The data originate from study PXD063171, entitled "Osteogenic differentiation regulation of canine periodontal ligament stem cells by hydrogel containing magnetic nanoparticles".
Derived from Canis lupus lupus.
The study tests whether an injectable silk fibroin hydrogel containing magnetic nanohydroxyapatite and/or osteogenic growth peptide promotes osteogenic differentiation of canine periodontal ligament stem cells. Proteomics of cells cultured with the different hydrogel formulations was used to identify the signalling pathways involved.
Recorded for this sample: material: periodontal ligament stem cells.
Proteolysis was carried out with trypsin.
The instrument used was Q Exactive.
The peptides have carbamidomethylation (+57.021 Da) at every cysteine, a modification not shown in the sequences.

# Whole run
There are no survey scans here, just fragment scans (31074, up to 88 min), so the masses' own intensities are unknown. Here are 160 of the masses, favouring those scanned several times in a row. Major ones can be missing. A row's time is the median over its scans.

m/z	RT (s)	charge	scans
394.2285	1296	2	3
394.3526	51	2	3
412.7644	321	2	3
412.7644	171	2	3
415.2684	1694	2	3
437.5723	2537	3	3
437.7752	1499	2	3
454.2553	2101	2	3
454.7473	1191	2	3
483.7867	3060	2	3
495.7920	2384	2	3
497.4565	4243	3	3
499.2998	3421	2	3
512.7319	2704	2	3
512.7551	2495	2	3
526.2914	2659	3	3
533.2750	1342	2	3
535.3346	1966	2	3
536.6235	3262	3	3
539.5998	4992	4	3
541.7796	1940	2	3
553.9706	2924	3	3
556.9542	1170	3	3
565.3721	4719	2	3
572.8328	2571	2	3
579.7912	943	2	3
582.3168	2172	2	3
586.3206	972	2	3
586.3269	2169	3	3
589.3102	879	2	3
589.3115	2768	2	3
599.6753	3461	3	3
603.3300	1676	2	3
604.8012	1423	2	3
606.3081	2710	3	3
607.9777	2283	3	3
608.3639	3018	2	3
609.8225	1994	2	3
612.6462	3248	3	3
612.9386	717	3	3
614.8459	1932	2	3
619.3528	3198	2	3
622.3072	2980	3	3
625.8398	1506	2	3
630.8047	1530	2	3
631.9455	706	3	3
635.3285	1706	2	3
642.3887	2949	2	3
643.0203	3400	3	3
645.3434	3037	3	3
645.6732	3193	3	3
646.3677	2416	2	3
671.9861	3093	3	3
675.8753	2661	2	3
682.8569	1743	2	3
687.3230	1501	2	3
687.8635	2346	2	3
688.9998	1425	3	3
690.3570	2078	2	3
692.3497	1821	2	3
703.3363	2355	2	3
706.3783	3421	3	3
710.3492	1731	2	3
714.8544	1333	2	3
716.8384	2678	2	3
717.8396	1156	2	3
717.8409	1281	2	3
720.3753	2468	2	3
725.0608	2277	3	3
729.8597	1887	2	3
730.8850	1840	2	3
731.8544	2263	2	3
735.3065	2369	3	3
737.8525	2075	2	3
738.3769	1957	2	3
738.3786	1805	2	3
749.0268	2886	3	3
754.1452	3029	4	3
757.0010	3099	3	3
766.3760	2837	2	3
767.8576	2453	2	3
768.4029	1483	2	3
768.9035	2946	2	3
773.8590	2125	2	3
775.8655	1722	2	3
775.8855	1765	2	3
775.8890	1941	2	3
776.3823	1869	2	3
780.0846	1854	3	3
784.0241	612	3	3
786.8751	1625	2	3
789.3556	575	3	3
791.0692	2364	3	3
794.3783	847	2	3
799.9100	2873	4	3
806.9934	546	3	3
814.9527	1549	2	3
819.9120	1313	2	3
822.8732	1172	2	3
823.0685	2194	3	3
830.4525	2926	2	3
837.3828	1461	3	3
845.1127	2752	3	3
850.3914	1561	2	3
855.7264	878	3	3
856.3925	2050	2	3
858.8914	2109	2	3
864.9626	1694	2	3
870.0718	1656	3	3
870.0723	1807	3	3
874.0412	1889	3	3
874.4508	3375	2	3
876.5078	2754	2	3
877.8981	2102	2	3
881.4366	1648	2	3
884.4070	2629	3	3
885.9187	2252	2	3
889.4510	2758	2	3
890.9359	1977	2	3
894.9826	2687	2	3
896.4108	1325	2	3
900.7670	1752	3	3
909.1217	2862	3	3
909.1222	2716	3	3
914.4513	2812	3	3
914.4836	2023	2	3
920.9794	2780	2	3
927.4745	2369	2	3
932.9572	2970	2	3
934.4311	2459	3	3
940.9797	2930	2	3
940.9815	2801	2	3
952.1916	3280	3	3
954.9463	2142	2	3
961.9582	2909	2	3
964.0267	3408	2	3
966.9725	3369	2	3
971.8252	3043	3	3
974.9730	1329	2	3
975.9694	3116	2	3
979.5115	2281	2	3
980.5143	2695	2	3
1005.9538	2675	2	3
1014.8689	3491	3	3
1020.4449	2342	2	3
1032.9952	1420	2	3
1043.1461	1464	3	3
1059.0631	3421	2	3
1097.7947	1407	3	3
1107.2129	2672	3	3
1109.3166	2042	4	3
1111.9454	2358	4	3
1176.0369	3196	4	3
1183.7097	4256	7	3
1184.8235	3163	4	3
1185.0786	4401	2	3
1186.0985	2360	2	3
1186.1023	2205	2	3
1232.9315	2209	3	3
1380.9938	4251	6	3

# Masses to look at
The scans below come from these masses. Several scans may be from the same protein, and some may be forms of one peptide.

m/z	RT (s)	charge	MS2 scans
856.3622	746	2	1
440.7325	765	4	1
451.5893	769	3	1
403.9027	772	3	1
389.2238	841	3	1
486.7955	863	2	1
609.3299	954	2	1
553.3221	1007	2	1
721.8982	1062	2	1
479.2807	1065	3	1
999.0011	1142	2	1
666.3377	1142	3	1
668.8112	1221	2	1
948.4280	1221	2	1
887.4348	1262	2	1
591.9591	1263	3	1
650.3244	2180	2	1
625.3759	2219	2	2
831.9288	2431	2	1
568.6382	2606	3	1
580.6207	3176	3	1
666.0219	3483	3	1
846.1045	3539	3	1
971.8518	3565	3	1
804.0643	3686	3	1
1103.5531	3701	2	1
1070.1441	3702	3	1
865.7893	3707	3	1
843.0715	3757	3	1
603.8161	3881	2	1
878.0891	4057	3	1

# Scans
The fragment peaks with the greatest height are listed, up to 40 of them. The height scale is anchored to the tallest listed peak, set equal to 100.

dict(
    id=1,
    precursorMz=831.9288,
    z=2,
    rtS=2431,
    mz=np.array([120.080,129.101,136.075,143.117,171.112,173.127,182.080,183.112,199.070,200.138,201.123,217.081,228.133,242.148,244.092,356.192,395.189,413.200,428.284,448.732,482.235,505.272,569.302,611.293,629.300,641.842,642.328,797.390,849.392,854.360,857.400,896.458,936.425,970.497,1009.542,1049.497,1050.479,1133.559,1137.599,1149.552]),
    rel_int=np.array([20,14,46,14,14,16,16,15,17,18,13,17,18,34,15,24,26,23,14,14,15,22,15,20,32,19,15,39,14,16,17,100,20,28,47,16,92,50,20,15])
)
Ion assignments: 642.328 -> y6 | 970.497 -> y9 | 1133.559 -> y10 | 217.081 -> b2 | 129.101 -> y1-H2O | 200.138 -> y2-H2O | 201.123 -> y2-NH3 | 199.070 -> b2-H2O | 413.200 -> b4-H2O | 120.080 -> imm F | 136.075 -> imm Y
ID: ESITVYSLQFGGYAK
Probability: 90%

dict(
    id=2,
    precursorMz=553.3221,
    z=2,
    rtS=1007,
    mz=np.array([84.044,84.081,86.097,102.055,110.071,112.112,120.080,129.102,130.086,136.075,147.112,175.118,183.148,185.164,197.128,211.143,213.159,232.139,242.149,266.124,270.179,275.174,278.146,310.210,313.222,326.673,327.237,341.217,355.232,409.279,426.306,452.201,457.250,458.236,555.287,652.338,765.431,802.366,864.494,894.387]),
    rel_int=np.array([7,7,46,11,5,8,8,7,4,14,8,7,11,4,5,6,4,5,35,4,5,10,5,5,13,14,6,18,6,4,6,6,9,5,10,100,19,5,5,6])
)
Ion assignments: 175.118 -> y1 | 232.139 -> y2 | 458.236 -> y4 | 555.287 -> y5 | 278.146 -> y5²⁺ | 652.338 -> y6 | 326.673 -> y6²⁺ | 864.494 -> y8 | 242.149 -> b3 | 341.217 -> b4 | 313.222 -> a4 | 183.148 -> int LP-CO | 185.164 -> int LV-CO | 211.143 -> int LP | 213.159 -> int LV | 270.179 -> int GLV | 310.210 -> int VLP | 84.044 -> imm E-H2O | 86.097 -> imm L/I | 102.055 -> imm E
ID: AGLVLPPPEGR
Probability: 99%

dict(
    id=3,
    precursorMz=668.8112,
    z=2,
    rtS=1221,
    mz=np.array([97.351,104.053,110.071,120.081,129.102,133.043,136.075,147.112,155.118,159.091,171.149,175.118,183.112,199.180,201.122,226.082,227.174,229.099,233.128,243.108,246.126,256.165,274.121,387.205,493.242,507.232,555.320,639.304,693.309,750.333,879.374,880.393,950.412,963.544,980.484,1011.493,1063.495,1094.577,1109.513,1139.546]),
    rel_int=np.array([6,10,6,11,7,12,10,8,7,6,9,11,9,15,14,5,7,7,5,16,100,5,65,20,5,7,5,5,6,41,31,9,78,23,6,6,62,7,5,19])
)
Ion assignments: 175.118 -> y1 | 507.232 -> y4 | 693.309 -> y5 | 750.333 -> y6 | 879.374 -> y7 | 950.412 -> y8 | 1063.495 -> y9 | 274.121 -> b2 | 387.205 -> b3 | 133.043 -> a1 | 246.126 -> a2 | 199.180 -> int LI-CO | 227.174 -> int LI | 159.091 -> imm W
ID: CLIAEGWCATR
Probability: 99%

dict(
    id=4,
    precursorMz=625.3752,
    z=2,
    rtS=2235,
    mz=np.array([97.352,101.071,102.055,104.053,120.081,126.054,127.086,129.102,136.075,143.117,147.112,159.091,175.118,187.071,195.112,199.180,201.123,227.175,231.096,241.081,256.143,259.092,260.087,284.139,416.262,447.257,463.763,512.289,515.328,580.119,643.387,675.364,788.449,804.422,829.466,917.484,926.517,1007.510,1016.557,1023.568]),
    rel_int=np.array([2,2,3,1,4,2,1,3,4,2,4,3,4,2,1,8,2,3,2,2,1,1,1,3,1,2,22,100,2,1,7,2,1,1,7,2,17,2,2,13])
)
Ion assignments: 175.118 -> y1 | 416.262 -> y3 | 515.328 -> y4 | 643.387 -> y5 | 829.466 -> y6 | 926.517 -> y7 | 463.763 -> y7²⁺ | 1023.568 -> y8 | 512.289 -> y8²⁺ | 227.175 -> b2 | 199.180 -> a2 | 195.112 -> int PP | 256.143 -> int PW-CO | 284.139 -> int PW | 101.071 -> imm Q | 159.091 -> imm W
ID: LLPPWQVQIR
Probability: 99%

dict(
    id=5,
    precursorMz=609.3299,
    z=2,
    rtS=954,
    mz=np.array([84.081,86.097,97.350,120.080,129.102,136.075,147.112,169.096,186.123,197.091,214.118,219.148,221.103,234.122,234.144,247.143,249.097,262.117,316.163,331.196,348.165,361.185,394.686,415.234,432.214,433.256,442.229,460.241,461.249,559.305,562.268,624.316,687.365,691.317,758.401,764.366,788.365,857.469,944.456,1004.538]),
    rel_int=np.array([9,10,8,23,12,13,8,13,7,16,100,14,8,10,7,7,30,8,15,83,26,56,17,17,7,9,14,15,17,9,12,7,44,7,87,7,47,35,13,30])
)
Ion assignments: 147.112 -> y1 | 234.144 -> y2 | 331.196 -> y3 | 460.241 -> y4 | 559.305 -> y5 | 687.365 -> y7 | 758.401 -> y8 | 857.469 -> y9 | 1004.538 -> y10 | 214.118 -> b2 | 361.185 -> b3 | 129.102 -> y1-H2O | 442.229 -> y4-H2O | 197.091 -> b2-NH3 | 186.123 -> a2 | 219.148 -> int FV-CO | 234.122 -> int NF-CO | 247.143 -> int FV | 262.117 -> int NF | 84.081 -> imm K-NH3 | 120.080 -> imm F
ID: VNFVAGAVEPSK
Probability: 99%

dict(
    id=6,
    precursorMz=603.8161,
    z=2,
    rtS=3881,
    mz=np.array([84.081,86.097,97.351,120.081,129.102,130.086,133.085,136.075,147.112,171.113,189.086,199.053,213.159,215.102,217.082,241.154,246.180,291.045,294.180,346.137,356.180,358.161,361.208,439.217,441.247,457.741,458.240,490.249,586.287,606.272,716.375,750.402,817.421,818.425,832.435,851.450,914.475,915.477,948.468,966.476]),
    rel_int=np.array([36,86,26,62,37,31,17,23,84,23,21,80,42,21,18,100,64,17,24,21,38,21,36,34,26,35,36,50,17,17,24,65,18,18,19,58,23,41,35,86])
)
Ion assignments: 147.112 -> y1 | 246.180 -> y2 | 361.208 -> y3 | 490.249 -> y4 | 750.402 -> y6 | 851.450 -> y7 | 966.476 -> y8 | 241.154 -> b2 | 356.180 -> b3 | 129.102 -> y1-H2O | 130.086 -> y1-NH3 | 948.468 -> y8-H2O | 439.217 -> b4-H2O | 586.287 -> b5-H2O | 213.159 -> a2 | 189.086 -> int DT-CO | 215.102 -> int VD | 217.082 -> int DT | 358.161 -> int LED | 84.081 -> imm K-NH3 | 86.097 -> imm L/I | 120.081 -> imm F
ID: [+27.9949]-LVDTFLEDVK
Probability: 90%

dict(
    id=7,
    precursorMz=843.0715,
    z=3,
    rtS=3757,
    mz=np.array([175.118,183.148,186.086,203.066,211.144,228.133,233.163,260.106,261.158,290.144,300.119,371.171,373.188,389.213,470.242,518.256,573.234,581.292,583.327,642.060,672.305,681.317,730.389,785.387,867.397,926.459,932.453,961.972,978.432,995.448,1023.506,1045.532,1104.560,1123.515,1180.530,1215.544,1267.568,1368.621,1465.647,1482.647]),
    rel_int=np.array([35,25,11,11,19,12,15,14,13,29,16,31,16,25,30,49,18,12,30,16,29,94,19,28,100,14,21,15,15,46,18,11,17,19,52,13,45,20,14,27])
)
Ion assignments: 175.118 -> y1 | 290.144 -> y2 | 389.213 -> y3 | 518.256 -> y4 | 681.317 -> y5 | 867.397 -> y6 | 995.448 -> y7 | 1123.515 -> y8 | 1180.530 -> y9 | 1267.568 -> y10 | 1368.621 -> y11 | 1482.647 -> y12 | 203.066 -> b2 | 300.119 -> b3 | 573.234 -> b5 | 672.305 -> b6 | 785.387 -> b7 | 932.453 -> b8 | 1045.532 -> b9 | 978.432 -> y7-NH3 | 1465.647 -> y12-NH3 | 183.148 -> int PL-CO | 186.086 -> int GQ | 211.144 -> int PL | 228.133 -> int LN | 233.163 -> int LF-CO | 260.106 -> int CV | 261.158 -> int LF | 371.171 -> int PLC | 373.188 -> int LCV | 470.242 -> int PLCV | 583.327 -> int PLCVL | 730.389 -> int PLCVLF
ID: SDPLCVLFLNTSGQQWYEVDR
Probability: 99%

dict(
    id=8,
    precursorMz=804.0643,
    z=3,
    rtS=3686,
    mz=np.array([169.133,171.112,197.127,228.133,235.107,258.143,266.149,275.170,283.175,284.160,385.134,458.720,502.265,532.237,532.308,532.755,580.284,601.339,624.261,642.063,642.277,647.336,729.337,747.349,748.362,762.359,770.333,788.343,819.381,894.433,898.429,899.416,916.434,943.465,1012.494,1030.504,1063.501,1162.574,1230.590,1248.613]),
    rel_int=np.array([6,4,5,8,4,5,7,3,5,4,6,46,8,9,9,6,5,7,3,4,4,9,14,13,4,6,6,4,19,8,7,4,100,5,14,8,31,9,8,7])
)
Ion assignments: 275.170 -> y2 | 532.308 -> y5 | 647.336 -> y6 | 762.359 -> y7 | 819.381 -> y8 | 916.434 -> y9 | 458.720 -> y9²⁺ | 1063.501 -> y10 | 1162.574 -> y11 | 171.112 -> b2 | 228.133 -> b3 | 747.349 -> b8 | 943.465 -> b10 | 1030.504 -> b11 | 1248.613 -> b13 | 258.143 -> y2-NH3 | 898.429 -> y9-H2O | 899.416 -> y9-NH3 | 729.337 -> b8-H2O | 1012.494 -> b11-H2O | 1230.590 -> b13-H2O | 169.133 -> int VP-CO | 197.127 -> int VP | 235.107 -> int SF | 266.149 -> int PVS-H2O | 284.160 -> int PVS | 385.134 -> int PGDD | 502.265 -> int PVSFA
ID: GIGMGMTVPVSFAVFPGDDGSLQK
Probability: 99%

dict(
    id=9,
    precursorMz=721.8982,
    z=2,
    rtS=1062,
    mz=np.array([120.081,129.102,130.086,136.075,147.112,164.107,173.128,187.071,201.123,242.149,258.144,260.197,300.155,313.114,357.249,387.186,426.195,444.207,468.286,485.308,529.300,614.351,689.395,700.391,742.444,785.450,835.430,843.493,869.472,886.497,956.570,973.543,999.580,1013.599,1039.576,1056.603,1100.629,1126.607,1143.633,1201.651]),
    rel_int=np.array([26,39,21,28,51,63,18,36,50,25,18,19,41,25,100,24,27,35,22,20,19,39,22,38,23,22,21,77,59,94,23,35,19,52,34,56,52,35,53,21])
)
Ion assignments: 147.112 -> y1 | 260.197 -> y2 | 357.249 -> y3 | 485.308 -> y4 | 614.351 -> y5 | 785.450 -> y6 | 886.497 -> y7 | 999.580 -> y8 | 1056.603 -> y9 | 1143.633 -> y10 | 187.071 -> b2 | 300.155 -> b3 | 387.186 -> b4 | 444.207 -> b5 | 129.102 -> y1-H2O | 130.086 -> y1-NH3 | 468.286 -> y4-NH3 | 869.472 -> y7-NH3 | 1039.576 -> y9-NH3 | 1126.607 -> y10-NH3 | 426.195 -> b5-H2O | 173.128 -> int LS-CO | 201.123 -> int LS | 258.144 -> int LSG
ID: ADLSGITK[+43.0058]EQPLK
Probability: 90%

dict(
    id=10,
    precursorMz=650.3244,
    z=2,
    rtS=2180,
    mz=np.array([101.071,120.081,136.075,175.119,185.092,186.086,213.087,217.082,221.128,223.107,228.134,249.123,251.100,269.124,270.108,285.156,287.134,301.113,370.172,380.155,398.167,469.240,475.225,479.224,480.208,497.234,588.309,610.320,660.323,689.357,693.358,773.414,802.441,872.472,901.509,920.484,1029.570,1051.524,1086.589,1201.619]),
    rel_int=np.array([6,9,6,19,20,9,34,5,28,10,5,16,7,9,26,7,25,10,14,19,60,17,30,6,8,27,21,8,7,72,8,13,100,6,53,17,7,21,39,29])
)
Ion assignments: 175.119 -> y1 | 773.414 -> y6 | 920.484 -> y7 | 1051.524 -> y8 | 249.123 -> b2 | 221.128 -> a2 | 101.071 -> imm Q | 120.081 -> imm F
ID: TFMFLQEEVR
Probability: 99%

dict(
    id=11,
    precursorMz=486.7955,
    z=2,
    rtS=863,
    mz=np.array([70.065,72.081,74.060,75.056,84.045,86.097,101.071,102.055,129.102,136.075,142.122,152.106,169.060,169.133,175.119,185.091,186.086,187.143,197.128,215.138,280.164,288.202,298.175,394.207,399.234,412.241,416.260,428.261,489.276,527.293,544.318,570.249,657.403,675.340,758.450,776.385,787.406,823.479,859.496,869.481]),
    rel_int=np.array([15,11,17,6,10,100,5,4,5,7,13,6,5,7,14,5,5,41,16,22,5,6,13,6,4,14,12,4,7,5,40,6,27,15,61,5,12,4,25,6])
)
Ion assignments: 175.119 -> y1 | 288.202 -> y2 | 416.260 -> y3 | 544.318 -> y4 | 657.403 -> y5 | 758.450 -> y6 | 859.496 -> y7 | 215.138 -> b2 | 399.234 -> y3-NH3 | 527.293 -> y4-NH3 | 197.128 -> b2-H2O | 298.175 -> b3-H2O | 187.143 -> a2 | 74.060 -> imm T | 84.045 -> imm Q-NH3 | 86.097 -> imm L/I | 101.071 -> imm Q
ID: LTTLQQLR
Probability: 99%

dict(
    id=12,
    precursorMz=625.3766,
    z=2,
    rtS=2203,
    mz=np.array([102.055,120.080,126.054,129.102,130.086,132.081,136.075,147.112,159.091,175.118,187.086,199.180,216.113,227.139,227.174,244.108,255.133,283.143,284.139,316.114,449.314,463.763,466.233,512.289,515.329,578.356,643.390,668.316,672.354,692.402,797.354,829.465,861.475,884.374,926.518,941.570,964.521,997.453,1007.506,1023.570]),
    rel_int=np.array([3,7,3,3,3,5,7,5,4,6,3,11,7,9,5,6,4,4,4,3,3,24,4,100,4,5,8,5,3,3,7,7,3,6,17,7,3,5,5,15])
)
The same precursor as scan 4. Shared peaks include that scan's y1, y4, y5, y6, y7, y7²⁺, y8 and y8²⁺.
Ion assignments: 175.118 -> y1 | 515.329 -> y4 | 643.390 -> y5 | 829.465 -> y6 | 926.518 -> y7 | 463.763 -> y7²⁺ | 1023.570 -> y8 | 512.289 -> y8²⁺ | 227.174 -> b2 | 199.180 -> a2 | 284.139 -> int PW | 159.091 -> imm W
ID: LLPPWQVQIR
Probability: 99%

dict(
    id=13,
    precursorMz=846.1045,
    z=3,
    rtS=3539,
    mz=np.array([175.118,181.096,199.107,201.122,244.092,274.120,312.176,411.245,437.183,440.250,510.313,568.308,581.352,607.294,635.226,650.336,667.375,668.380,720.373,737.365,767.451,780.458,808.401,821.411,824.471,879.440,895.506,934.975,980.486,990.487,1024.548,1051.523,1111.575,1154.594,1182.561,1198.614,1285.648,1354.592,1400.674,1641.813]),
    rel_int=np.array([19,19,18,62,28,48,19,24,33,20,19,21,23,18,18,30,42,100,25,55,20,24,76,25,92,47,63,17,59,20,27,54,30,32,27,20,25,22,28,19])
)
Ion assignments: 175.118 -> y1 | 312.176 -> y2 | 411.245 -> y3 | 510.313 -> y4 | 581.352 -> y5 | 668.380 -> y6 | 767.451 -> y7 | 824.471 -> y8 | 1024.548 -> y10 | 1111.575 -> y11 | 1198.614 -> y12 | 1285.648 -> y13 | 1400.674 -> y14 | 821.411 -> y16²⁺ | 934.975 -> y18²⁺ | 1154.594 -> y22²⁺ | 990.487 -> y19-NH3²⁺ | 201.122 -> a2 | 181.096 -> int PT-H2O | 199.107 -> int PT | 244.092 -> int QD | 440.250 -> int PTLQ | 568.308 -> int PTLQQ | 667.375 -> int PTLQQV
ID: DLPTLQQVLQDSSSEAGVSAVVHR
Probability: 99%

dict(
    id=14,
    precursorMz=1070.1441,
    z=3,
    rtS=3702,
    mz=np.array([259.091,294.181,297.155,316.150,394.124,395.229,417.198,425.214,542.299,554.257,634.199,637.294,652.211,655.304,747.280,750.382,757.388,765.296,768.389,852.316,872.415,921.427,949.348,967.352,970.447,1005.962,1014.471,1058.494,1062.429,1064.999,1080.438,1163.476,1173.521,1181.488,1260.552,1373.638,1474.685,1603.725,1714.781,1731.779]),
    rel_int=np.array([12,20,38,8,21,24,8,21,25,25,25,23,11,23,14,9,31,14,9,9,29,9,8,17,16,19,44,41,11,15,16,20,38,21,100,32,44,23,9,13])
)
Ion assignments: 294.181 -> y2 | 395.229 -> y3 | 542.299 -> y4 | 757.388 -> y6 | 872.415 -> y7 | 1058.494 -> y8 | 1173.521 -> y9 | 1260.552 -> y10 | 1373.638 -> y11 | 1474.685 -> y12 | 1603.725 -> y13 | 1731.779 -> y14 | 1014.471 -> y17²⁺ | 1064.999 -> y18²⁺ | 259.091 -> b2 | 652.211 -> b5 | 765.296 -> b6 | 967.352 -> b8 | 1080.438 -> b9 | 1181.488 -> b10 | 921.427 -> y15-H2O²⁺ | 1005.962 -> y17-NH3²⁺ | 634.199 -> b5-H2O | 747.280 -> b6-H2O | 949.348 -> b8-H2O | 1062.429 -> b9-H2O | 1163.476 -> b10-H2O | 297.155 -> int PAQ | 316.150 -> int DLS | 394.124 -> int YDD | 417.198 -> int SDLT | 425.214 -> int PAQQ | 554.257 -> int PAQQE | 655.304 -> int PAQQET
ID: EEYDDLSDLTPAQQETLSDWDSQFTFK
Probability: 99%

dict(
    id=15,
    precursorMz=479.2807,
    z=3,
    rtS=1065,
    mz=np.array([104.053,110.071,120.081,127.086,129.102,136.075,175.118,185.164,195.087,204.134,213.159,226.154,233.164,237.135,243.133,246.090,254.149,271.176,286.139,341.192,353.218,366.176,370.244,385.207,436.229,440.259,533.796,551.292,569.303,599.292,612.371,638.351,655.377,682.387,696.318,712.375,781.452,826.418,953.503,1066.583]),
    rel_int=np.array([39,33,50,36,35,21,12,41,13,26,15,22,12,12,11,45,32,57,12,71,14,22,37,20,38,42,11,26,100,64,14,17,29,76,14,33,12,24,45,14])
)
Ion assignments: 204.134 -> y2 | 341.192 -> y3 | 440.259 -> y4 | 569.303 -> y5 | 682.387 -> y6 | 781.452 -> y7 | 953.503 -> y9 | 1066.583 -> y10 | 533.796 -> y10²⁺ | 271.176 -> b2 | 370.244 -> b3 | 655.377 -> b6 | 129.102 -> y1-H2O | 551.292 -> y5-H2O | 254.149 -> b2-NH3 | 127.086 -> b2-H2O²⁺ | 353.218 -> b3-NH3 | 233.164 -> b4-H2O²⁺ | 638.351 -> b6-NH3 | 185.164 -> int VL-CO | 195.087 -> int HG | 213.159 -> int VL | 237.135 -> int VH | 243.133 -> int IE | 286.139 -> int LGD | 366.176 -> int EVH | 385.207 -> int VLGD | 110.071 -> imm H
ID: [+43.0058]-VKVLGDVIEVHGK
Probability: 55%
Other possibilities: VK[+43.0058]VLGDVIEVHGK 35%

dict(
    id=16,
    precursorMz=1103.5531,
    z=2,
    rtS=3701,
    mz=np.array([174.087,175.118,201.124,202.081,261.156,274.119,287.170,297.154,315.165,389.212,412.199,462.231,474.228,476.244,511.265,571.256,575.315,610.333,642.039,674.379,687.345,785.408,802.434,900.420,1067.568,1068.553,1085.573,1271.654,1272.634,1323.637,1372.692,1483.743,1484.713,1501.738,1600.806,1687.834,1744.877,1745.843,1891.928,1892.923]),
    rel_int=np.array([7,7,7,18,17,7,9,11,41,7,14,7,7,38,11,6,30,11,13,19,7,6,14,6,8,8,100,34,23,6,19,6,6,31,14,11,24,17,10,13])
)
Ion assignments: 261.156 -> y3 | 389.212 -> y4 | 476.244 -> y5 | 575.315 -> y6 | 674.379 -> y7 | 802.434 -> y8 | 1085.573 -> y10 | 1271.654 -> y11 | 1372.692 -> y12 | 1501.738 -> y13 | 1600.806 -> y14 | 1687.834 -> y15 | 1744.877 -> y16 | 1891.928 -> y17 | 202.081 -> b2 | 315.165 -> b3 | 462.231 -> b4 | 785.408 -> y8-NH3 | 1067.568 -> y10-H2O | 1068.553 -> y10-NH3 | 1483.743 -> y13-H2O | 1484.713 -> y13-NH3 | 297.154 -> b3-H2O | 687.345 -> b7-H2O | 174.087 -> a2 | 287.170 -> a3 | 201.124 -> int SL | 412.199 -> int PWQ | 511.265 -> int PWQV | 610.333 -> int PWQVV | 1892.923 -> y17 isotope
ID: NSLFGSVETWPWQVVSQGGK
Probability: 99%

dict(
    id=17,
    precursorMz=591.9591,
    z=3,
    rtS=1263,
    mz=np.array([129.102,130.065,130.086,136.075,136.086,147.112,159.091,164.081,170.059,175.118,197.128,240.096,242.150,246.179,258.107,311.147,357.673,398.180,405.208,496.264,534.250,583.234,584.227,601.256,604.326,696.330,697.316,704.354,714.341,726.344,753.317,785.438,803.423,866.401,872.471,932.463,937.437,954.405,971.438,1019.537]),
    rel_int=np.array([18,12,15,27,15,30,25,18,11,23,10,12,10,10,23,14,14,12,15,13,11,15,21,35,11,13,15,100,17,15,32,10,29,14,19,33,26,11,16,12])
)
Ion assignments: 175.118 -> y1 | 405.208 -> y3 | 534.250 -> y4 | 704.354 -> y6 | 803.423 -> y7 | 932.463 -> y8 | 601.256 -> b5 | 714.341 -> b6 | 971.438 -> b8 | 240.096 -> b2-NH3 | 584.227 -> b5-NH3 | 696.330 -> b6-H2O | 697.316 -> b6-NH3 | 954.405 -> b8-NH3 | 242.150 -> int LQ | 258.107 -> int QE
ID: QQSQELQEVLGETER
Probability: 99%

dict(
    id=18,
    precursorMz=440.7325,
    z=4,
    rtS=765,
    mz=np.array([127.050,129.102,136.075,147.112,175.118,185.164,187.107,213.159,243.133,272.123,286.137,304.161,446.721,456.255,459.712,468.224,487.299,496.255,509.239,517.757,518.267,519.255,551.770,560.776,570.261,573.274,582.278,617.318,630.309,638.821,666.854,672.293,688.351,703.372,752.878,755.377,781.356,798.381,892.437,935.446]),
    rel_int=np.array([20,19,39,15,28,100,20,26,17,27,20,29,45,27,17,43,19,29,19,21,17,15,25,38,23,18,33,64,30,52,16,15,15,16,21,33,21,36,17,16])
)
Ion assignments: 175.118 -> y1 | 304.161 -> y2 | 570.261 -> y4 | 798.381 -> y6 | 935.446 -> y7 | 468.224 -> y7²⁺ | 517.757 -> y8²⁺ | 582.278 -> y9²⁺ | 638.821 -> y10²⁺ | 688.351 -> y11²⁺ | 213.159 -> b2 | 781.356 -> y6-NH3 | 459.712 -> y7-NH3²⁺ | 509.239 -> y8-NH3²⁺ | 573.274 -> y9-H2O²⁺ | 630.309 -> y10-NH3²⁺ | 185.164 -> a2 | 243.133 -> int IE | 272.123 -> int GDV | 286.137 -> int LGD
ID: VLGDVIEVHGK[+43.0058]HEER
Probability: 55%
Other possibilities: [+43.0058]-VLGDVIEVHGKHEER 15%

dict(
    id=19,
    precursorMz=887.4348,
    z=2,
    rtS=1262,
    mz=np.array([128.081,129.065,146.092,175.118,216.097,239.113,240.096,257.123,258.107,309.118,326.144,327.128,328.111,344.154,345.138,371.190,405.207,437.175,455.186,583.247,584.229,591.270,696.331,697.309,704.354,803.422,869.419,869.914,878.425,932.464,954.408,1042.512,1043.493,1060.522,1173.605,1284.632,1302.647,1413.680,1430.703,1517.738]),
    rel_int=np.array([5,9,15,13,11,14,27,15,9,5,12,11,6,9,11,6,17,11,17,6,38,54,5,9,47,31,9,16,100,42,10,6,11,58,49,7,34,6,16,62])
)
The same neutral mass as scan 17, in a different charge state and at about the same time. The peaks in common include that scan's y1, y3, y6, y7 and y8.
Ion assignments: 175.118 -> y1 | 405.207 -> y3 | 591.270 -> y5 | 704.354 -> y6 | 803.422 -> y7 | 932.464 -> y8 | 1060.522 -> y9 | 1173.605 -> y10 | 1302.647 -> y11 | 1430.703 -> y12 | 1517.738 -> y13 | 257.123 -> b2 | 344.154 -> b3 | 1042.512 -> y9-H2O | 1043.493 -> y9-NH3 | 1284.632 -> y11-H2O | 1413.680 -> y12-NH3 | 239.113 -> b2-H2O | 240.096 -> b2-NH3 | 326.144 -> b3-H2O | 327.128 -> b3-NH3 | 455.186 -> b4-NH3 | 583.247 -> b5-H2O | 584.229 -> b5-NH3 | 696.331 -> b6-H2O | 697.309 -> b6-NH3 | 954.408 -> b8-NH3 | 878.425 -> precursor-H2O²⁺ | 216.097 -> int QS | 258.107 -> int QE | 345.138 -> int SQE | 371.190 -> int QEL
ID: QQSQELQEVLGETER
Probability: 99%

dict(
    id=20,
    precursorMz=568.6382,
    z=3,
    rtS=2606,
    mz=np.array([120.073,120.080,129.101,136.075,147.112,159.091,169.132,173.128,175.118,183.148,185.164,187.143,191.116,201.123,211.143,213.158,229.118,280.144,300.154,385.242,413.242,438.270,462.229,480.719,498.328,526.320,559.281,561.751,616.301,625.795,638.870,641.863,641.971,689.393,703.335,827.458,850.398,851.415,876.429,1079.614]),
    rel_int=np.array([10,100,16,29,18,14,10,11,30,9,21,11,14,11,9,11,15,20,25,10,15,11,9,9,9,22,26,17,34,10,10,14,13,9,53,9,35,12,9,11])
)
Ion assignments: 175.118 -> y1 | 462.229 -> y4 | 559.281 -> y5 | 280.144 -> y5²⁺ | 616.301 -> y6 | 703.335 -> y7 | 850.398 -> y8 | 300.154 -> b3 | 413.242 -> b4 | 526.320 -> b5 | 385.242 -> a4 | 498.328 -> a5 | 173.128 -> int IS-CO | 201.123 -> int IS | 229.118 -> int DL | 120.080 -> imm F
ID: LADLLISQFSGPSAER
Probability: 98%

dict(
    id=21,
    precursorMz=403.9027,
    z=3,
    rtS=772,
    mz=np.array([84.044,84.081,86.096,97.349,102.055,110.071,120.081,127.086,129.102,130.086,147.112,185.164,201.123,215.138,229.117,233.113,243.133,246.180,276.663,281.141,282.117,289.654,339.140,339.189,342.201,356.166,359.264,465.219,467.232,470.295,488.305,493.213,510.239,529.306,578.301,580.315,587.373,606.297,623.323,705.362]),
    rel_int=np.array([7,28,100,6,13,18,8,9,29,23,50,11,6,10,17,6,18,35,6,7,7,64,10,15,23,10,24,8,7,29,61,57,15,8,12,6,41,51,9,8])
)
Ion assignments: 147.112 -> y1 | 246.180 -> y2 | 359.264 -> y3 | 488.305 -> y4 | 587.373 -> y5 | 282.117 -> b3 | 339.140 -> b4 | 510.239 -> b5 | 623.323 -> b6 | 129.102 -> y1-H2O | 130.086 -> y1-NH3 | 470.295 -> y4-H2O | 493.213 -> b5-NH3 | 606.297 -> b6-NH3 | 705.362 -> b7-NH3 | 201.123 -> int VE-CO | 215.138 -> int EL-CO | 229.117 -> int VE | 243.133 -> int EL | 342.201 -> int IVE | 84.044 -> imm E-H2O | 84.081 -> imm K-NH3 | 86.096 -> imm L/I | 102.055 -> imm E | 110.071 -> imm H
ID: GSHGK[+43.0058]IVELVK
Probability: 90%

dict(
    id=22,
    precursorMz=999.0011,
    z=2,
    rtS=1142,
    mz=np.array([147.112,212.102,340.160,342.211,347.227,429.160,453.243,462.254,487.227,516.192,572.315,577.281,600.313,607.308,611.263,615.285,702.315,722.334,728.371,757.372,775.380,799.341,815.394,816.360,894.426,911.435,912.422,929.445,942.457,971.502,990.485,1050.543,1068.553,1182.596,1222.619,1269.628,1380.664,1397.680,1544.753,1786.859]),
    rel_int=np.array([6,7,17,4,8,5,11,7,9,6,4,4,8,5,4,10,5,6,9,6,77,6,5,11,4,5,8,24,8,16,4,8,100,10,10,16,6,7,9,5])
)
Ion assignments: 147.112 -> y1 | 347.227 -> y3 | 462.254 -> y4 | 577.281 -> y5 | 775.380 -> y7 | 971.502 -> y9 | 1068.553 -> y10 | 1182.596 -> y11 | 1269.628 -> y12 | 1397.680 -> y13 | 1544.753 -> y14 | 1786.859 -> y16 | 942.457 -> y17²⁺ | 453.243 -> b4 | 600.313 -> b5 | 728.371 -> b6 | 929.445 -> b8 | 1222.619 -> b11 | 757.372 -> y7-H2O | 1050.543 -> y10-H2O | 1380.664 -> y13-NH3 | 911.435 -> b8-H2O | 912.422 -> b8-NH3 | 572.315 -> a5 | 990.485 -> precursor-NH3²⁺ | 212.102 -> int PN | 340.160 -> int PNQ | 429.160 -> int PTDD | 487.227 -> int PNQF | 516.192 -> int PTDDS | 607.308 -> int PPVPTD | 615.285 -> int PNQFQ | 702.315 -> int PNQFQS
ID: IPNQFQSNPPVPTDDSIK
Probability: 99%

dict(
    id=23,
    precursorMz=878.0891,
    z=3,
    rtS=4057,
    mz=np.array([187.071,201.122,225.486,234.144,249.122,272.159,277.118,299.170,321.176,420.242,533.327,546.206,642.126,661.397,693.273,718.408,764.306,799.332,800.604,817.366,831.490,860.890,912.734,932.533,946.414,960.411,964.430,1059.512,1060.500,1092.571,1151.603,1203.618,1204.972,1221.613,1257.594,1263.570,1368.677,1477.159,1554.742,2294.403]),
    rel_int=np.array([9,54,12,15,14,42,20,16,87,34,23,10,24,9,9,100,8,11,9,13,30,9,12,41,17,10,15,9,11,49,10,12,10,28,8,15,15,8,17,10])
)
Ion assignments: 234.144 -> y2 | 321.176 -> y3 | 420.242 -> y4 | 533.327 -> y5 | 718.408 -> y7 | 831.490 -> y8 | 932.533 -> y9 | 1092.571 -> y10 | 1221.613 -> y11 | 1368.677 -> y12 | 1554.742 -> y14 | 201.122 -> b2 | 272.159 -> b3 | 964.430 -> b9 | 1263.570 -> b12 | 946.414 -> b9-H2O | 187.071 -> int GE | 249.122 -> int EF-CO | 277.118 -> int EF | 299.170 -> int LGQ
ID: TVALSDDDFLGEFECTLGQIVSSK via the M+1 peak
Probability: 99%

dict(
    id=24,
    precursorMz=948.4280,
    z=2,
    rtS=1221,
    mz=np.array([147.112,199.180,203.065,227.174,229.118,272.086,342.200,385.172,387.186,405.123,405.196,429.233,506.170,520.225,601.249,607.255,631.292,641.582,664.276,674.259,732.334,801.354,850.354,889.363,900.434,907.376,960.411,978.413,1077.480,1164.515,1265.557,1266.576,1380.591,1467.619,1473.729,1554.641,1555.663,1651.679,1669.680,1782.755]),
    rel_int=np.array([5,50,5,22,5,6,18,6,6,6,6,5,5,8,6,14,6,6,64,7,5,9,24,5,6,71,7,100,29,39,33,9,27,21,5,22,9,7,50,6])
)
Ion assignments: 147.112 -> y1 | 405.196 -> y3 | 520.225 -> y4 | 607.255 -> y5 | 664.276 -> y6 | 850.354 -> y7 | 907.376 -> y8 | 978.413 -> y9 | 1077.480 -> y10 | 1164.515 -> y11 | 1265.557 -> y12 | 1380.591 -> y13 | 1467.619 -> y14 | 1554.641 -> y15 | 1669.680 -> y16 | 1782.755 -> y17 | 227.174 -> b2 | 342.200 -> b3 | 429.233 -> b4 | 631.292 -> b6 | 732.334 -> b7 | 387.186 -> y3-H2O | 889.363 -> y8-H2O | 960.411 -> y9-H2O | 1651.679 -> y16-H2O | 801.354 -> b8-H2O | 900.434 -> b9-H2O | 199.180 -> a2 | 203.065 -> int DS | 229.118 -> int LD | 405.123 -> int DSSD
ID: ILDSSDTSVAGWGSDEEK
Probability: 99%

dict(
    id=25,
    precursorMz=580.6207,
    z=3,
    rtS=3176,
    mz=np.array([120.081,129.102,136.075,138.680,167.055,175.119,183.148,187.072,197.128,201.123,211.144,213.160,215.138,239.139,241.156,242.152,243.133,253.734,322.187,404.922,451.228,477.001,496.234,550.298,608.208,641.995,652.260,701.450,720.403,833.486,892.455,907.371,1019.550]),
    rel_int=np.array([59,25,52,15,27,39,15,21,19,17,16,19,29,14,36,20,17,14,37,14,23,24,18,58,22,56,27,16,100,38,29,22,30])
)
Ion assignments: 175.119 -> y1 | 322.187 -> y2 | 451.228 -> y3 | 550.298 -> y4 | 720.403 -> y6 | 833.486 -> y7 | 1019.550 -> y9 | 907.371 -> b8 | 187.072 -> int GE | 213.160 -> int LV | 215.138 -> int EL-CO | 242.152 -> int QL | 243.133 -> int EL | 120.081 -> imm F
ID: TCMSQLGELGLVEFR
Probability: 99%

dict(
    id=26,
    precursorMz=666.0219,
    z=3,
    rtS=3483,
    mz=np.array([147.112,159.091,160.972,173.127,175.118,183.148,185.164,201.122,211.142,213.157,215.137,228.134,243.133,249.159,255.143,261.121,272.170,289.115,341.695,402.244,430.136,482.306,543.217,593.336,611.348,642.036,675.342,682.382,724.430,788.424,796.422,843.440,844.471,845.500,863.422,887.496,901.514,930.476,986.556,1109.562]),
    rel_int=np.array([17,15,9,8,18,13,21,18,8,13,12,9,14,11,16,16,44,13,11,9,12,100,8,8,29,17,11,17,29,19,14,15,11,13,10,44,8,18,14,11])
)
Ion assignments: none
ID: not identified

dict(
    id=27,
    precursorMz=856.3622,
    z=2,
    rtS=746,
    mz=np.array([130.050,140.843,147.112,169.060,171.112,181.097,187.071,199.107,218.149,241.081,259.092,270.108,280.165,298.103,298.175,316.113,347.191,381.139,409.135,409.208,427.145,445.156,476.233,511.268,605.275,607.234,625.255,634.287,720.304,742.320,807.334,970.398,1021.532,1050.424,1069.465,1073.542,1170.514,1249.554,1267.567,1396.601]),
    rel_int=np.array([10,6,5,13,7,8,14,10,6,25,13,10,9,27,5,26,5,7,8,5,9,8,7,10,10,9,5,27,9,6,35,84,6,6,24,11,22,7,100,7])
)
Ion assignments: 147.112 -> y1 | 218.149 -> y2 | 347.191 -> y3 | 476.233 -> y4 | 605.275 -> y5 | 720.304 -> y6 | 807.334 -> y7 | 970.398 -> y8 | 1069.465 -> y9 | 1170.514 -> y10 | 1267.567 -> y11 | 634.287 -> y11²⁺ | 1396.601 -> y12 | 187.071 -> b2 | 316.113 -> b3 | 445.156 -> b4 | 742.320 -> b7 | 1249.554 -> y11-H2O | 169.060 -> b2-H2O | 298.103 -> b3-H2O | 427.145 -> b4-H2O | 171.112 -> int PT-CO | 181.097 -> int PT-H2O | 199.107 -> int PT | 241.081 -> int EE-H2O | 259.092 -> int EE | 280.165 -> int PTV-H2O | 298.175 -> int PTV
ID: EGEEPTVYSDEEEAK
Probability: 99%

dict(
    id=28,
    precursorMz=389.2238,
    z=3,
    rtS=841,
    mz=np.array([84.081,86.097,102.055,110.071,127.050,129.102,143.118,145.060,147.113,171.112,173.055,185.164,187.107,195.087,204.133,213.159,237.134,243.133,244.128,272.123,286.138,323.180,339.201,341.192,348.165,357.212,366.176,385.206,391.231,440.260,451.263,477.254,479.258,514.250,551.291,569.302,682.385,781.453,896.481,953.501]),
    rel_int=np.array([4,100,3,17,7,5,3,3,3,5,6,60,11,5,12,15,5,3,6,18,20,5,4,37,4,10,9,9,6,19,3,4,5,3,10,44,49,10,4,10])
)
Ion assignments: 147.113 -> y1 | 204.133 -> y2 | 341.192 -> y3 | 440.260 -> y4 | 569.302 -> y5 | 682.385 -> y6 | 781.453 -> y7 | 391.231 -> y7²⁺ | 896.481 -> y8 | 953.501 -> y9 | 477.254 -> y9²⁺ | 213.159 -> b2 | 385.206 -> b4 | 129.102 -> y1-H2O | 187.107 -> y2-NH3 | 323.180 -> y3-H2O | 551.291 -> y5-H2O | 185.164 -> a2 | 357.212 -> a4 | 143.118 -> int LG-CO | 145.060 -> int GD-CO | 171.112 -> int LG | 173.055 -> int GD | 195.087 -> int HG | 237.134 -> int VH | 243.133 -> int IE | 272.123 -> int GDV | 286.138 -> int LGD | 348.165 -> int EVH-H2O | 366.176 -> int EVH | 479.258 -> int IEVH | 84.081 -> imm K-NH3 | 86.097 -> imm L/I | 102.055 -> imm E | 110.071 -> imm H
ID: VLGDVIEVHGK
Probability: 99%

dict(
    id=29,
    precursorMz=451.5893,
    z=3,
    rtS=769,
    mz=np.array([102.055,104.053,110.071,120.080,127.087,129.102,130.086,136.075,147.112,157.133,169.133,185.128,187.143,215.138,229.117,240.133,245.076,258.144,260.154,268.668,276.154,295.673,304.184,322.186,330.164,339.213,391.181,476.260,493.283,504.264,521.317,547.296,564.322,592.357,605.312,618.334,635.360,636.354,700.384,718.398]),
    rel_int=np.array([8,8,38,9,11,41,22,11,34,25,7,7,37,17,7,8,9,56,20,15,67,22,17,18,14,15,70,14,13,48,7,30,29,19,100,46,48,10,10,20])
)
Ion assignments: 147.112 -> y1 | 276.154 -> y2 | 391.181 -> y3 | 504.264 -> y4 | 605.312 -> y5 | 718.398 -> y6 | 185.128 -> b2 | 322.186 -> b3 | 493.283 -> b4 | 564.322 -> b5 | 635.360 -> b6 | 129.102 -> y1-H2O | 130.086 -> y1-NH3 | 258.144 -> y2-H2O | 700.384 -> y6-H2O | 476.260 -> b4-NH3 | 547.296 -> b5-NH3 | 618.334 -> b6-NH3 | 157.133 -> a2 | 187.143 -> int LT-CO | 215.138 -> int LT | 229.117 -> int ID | 245.076 -> int DE | 330.164 -> int TID | 102.055 -> imm E | 110.071 -> imm H
ID: ALHK[+43.0058]AALTIDEK
Probability: 90%

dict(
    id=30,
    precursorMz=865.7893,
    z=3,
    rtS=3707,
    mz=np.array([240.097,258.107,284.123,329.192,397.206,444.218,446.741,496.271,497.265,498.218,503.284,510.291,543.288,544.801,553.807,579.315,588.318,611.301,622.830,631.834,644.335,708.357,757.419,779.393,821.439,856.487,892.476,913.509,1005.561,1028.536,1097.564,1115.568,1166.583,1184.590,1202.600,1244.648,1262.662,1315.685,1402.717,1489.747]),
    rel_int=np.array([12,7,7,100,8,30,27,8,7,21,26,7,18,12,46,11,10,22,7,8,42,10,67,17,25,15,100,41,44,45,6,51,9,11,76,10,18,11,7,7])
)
Ion assignments: 329.192 -> y3 | 444.218 -> y4 | 543.288 -> y5 | 644.335 -> y6 | 757.419 -> y7 | 856.487 -> y8 | 913.509 -> y9 | 1028.536 -> y10 | 1115.568 -> y11 | 1202.600 -> y12 | 1315.685 -> y13 | 1402.717 -> y14 | 1489.747 -> y15 | 397.206 -> b4 | 496.271 -> b5 | 611.301 -> b6 | 708.357 -> b7 | 821.439 -> b8 | 892.476 -> b9 | 1005.561 -> b10 | 1097.564 -> y11-H2O | 1184.590 -> y12-H2O | 1262.662 -> b13-H2O | 284.123 -> int PAD | 498.218 -> int PADVD
ID: IPADVDPLAITSSLSSDGVLTVN[+0.9840]GPR
Probability: 99%

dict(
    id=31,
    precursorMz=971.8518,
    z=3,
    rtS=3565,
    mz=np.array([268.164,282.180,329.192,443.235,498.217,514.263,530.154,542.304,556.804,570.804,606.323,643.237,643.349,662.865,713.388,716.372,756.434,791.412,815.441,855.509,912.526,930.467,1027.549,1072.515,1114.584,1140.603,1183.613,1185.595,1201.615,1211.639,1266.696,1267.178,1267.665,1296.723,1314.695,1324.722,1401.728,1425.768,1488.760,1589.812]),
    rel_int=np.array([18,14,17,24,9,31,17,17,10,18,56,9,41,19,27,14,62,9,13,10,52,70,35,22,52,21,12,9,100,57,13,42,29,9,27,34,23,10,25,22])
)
Ion assignments: 329.192 -> y3 | 443.235 -> y4 | 542.304 -> y5 | 643.349 -> y6 | 756.434 -> y7 | 855.509 -> y8 | 912.526 -> y9 | 1027.549 -> y10 | 1114.584 -> y11 | 1201.615 -> y12 | 1314.695 -> y13 | 1401.728 -> y14 | 1488.760 -> y15 | 1589.812 -> y16 | 716.372 -> b6 | 815.441 -> b7 | 930.467 -> b8 | 514.263 -> b9²⁺ | 1140.603 -> b10 | 570.804 -> b10²⁺ | 1211.639 -> b11 | 606.323 -> b11²⁺ | 1324.722 -> b12 | 662.865 -> b12²⁺ | 1425.768 -> b13 | 713.388 -> b13²⁺ | 1183.613 -> y12-H2O | 791.412 -> b15-H2O²⁺ | 1296.723 -> a12 | 282.180 -> int IPA | 498.217 -> int PADVD
ID: YRIPADVDPLAITSSLSSDGVLTVNGPR
Probability: 99%

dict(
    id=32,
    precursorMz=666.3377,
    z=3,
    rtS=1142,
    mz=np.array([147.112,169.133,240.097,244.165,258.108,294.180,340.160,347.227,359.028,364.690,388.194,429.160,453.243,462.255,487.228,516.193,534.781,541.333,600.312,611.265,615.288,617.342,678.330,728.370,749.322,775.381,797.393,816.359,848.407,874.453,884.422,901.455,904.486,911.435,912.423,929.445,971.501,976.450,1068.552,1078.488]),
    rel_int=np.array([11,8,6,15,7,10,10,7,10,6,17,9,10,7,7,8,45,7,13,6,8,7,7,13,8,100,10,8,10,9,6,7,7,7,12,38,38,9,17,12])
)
The same neutral mass as scan 22, in a different charge state and at about the same time. Recurring here: that scan's b6, b8, y1, y3, y4, y7, y9 and y10.
Ion assignments: 147.112 -> y1 | 347.227 -> y3 | 462.255 -> y4 | 678.330 -> y6 | 775.381 -> y7 | 388.194 -> y7²⁺ | 874.453 -> y8 | 971.501 -> y9 | 1068.552 -> y10 | 534.781 -> y10²⁺ | 453.243 -> b4 | 600.312 -> b5 | 728.370 -> b6 | 929.445 -> b8 | 797.393 -> b7-H2O | 911.435 -> b8-H2O | 912.423 -> b8-NH3 | 901.455 -> a8 | 294.180 -> int PPV | 340.160 -> int PNQ | 429.160 -> int PTDD | 487.228 -> int PNQF | 516.193 -> int PTDDS | 615.288 -> int PNQFQ
ID: IPNQFQSNPPVPTDDSIK
Probability: 99%

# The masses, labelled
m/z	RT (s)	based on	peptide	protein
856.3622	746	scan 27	EGEEPTVYSDEEEAK	Membrane-associated progesterone receptor component 1 (A0A8C0SLP5)
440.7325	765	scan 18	VLGDVIEVHGK[+43.0058]HEER (uncertain)	CRYAB, if the peptide is right
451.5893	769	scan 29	ALHK[+43.0058]AALTIDEK	SERPINA1 of Bos taurus, a contaminant
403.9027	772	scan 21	GSHGK[+43.0058]IVELVK	SERPINA1 of Bos taurus, a contaminant
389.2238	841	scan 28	VLGDVIEVHGK	CRYAB
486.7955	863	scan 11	LTTLQQLR	TCIRG1
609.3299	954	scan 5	VNFVAGAVEPSK	TCIRG1
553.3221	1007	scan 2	AGLVLPPPEGR	TCIRG1
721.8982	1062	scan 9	ADLSGITK[+43.0058]EQPLK	SERPINA1 of Bos taurus, a contaminant
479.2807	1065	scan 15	[+43.0058]-VKVLGDVIEVHGK (site uncertain)	CRYAB
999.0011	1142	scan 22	IPNQFQSNPPVPTDDSIK	GPRC5D
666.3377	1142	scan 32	IPNQFQSNPPVPTDDSIK	GPRC5D
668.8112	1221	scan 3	CLIAEGWCATR	TCIRG1
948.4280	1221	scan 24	ILDSSDTSVAGWGSDEEK	TCIRG1
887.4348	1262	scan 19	QQSQELQEVLGETER	TCIRG1
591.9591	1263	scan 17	QQSQELQEVLGETER	TCIRG1
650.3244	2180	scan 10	TFMFLQEEVR	TCIRG1
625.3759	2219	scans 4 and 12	LLPPWQVQIR	TCIRG1
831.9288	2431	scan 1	ESITVYSLQFGGYAK	GPRC5D
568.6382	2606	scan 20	LADLLISQFSGPSAER	ARHGEF2
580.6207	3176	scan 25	TCMSQLGELGLVEFR	TCIRG1
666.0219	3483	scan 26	no label	-
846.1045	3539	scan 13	DLPTLQQVLQDSSSEAGVSAVVHR	TCIRG1
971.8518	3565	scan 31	YRIPADVDPLAITSSLSSDGVLTVNGPR	CRYAB
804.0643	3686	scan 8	GIGMGMTVPVSFAVFPGDDGSLQK	GPRC5D
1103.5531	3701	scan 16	NSLFGSVETWPWQVVSQGGK	GPRC5D
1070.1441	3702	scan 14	EEYDDLSDLTPAQQETLSDWDSQFTFK	Membrane-associated progesterone receptor component 1 (A0A8C0SLP5)
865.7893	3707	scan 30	IPADVDPLAITSSLSSDGVLTVN[+0.9840]GPR	CRYAB
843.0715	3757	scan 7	SDPLCVLFLNTSGQQWYEVDR	Copine-3 (A0A8C0REI1)
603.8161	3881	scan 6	[+27.9949]-LVDTFLEDVK	SERPINA1 of Bos taurus, a contaminant
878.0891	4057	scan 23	TVALSDDDFLGEFECTLGQIVSSK via the M+1 peak	Copine-3 (A0A8C0REI1)

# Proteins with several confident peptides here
- Scans 1, 8, 16, 22 and 32: 4 peptides of Heme-binding protein 1 (GPRC5D, A0A8I3PNM0). These scans cover residues 83-102, 149-172, 180-197 and 202-216 of its 683 residues.
- Scans 2, 3, 4, 5, 10, 11, 12, 13, 17, 19, 24 and 25: 10 peptides of V-type proton ATPase subunit a (TCIRG1, A0A8C0S1E8). These scans cover residues 24-38, 64-73, 75-85, 198-209, 285-307, 319-328, 348-382 and 709-726 of its 861 residues.
- Scans 6, 9, 21 and 29: 4 peptides of Alpha-1-antiproteinase (SERPINA1, P34955, Bos taurus), a common contaminant. These scans cover residues 148-157, 186-196, 338-350 and 354-365 of its 416 residues.
- Scans 7 and 23: 2 peptides of Copine-3 (A0A8C0REI1). These scans cover residues 49-69 and 108-131 of its 555 residues.
- Scans 14 and 27: 2 peptides of Membrane-associated progesterone receptor component 1 (A0A8C0SLP5). These scans cover residues 156-182 and 192-206 of its 214 residues.
- Scans 15, 28, 30 and 31: 4 peptides of Alpha-crystallin B chain (CRYAB, A0A8C0Q8G4). These scans cover residues 91-103 and 122-149 of its 175 residues. Scan 18 may belong here too.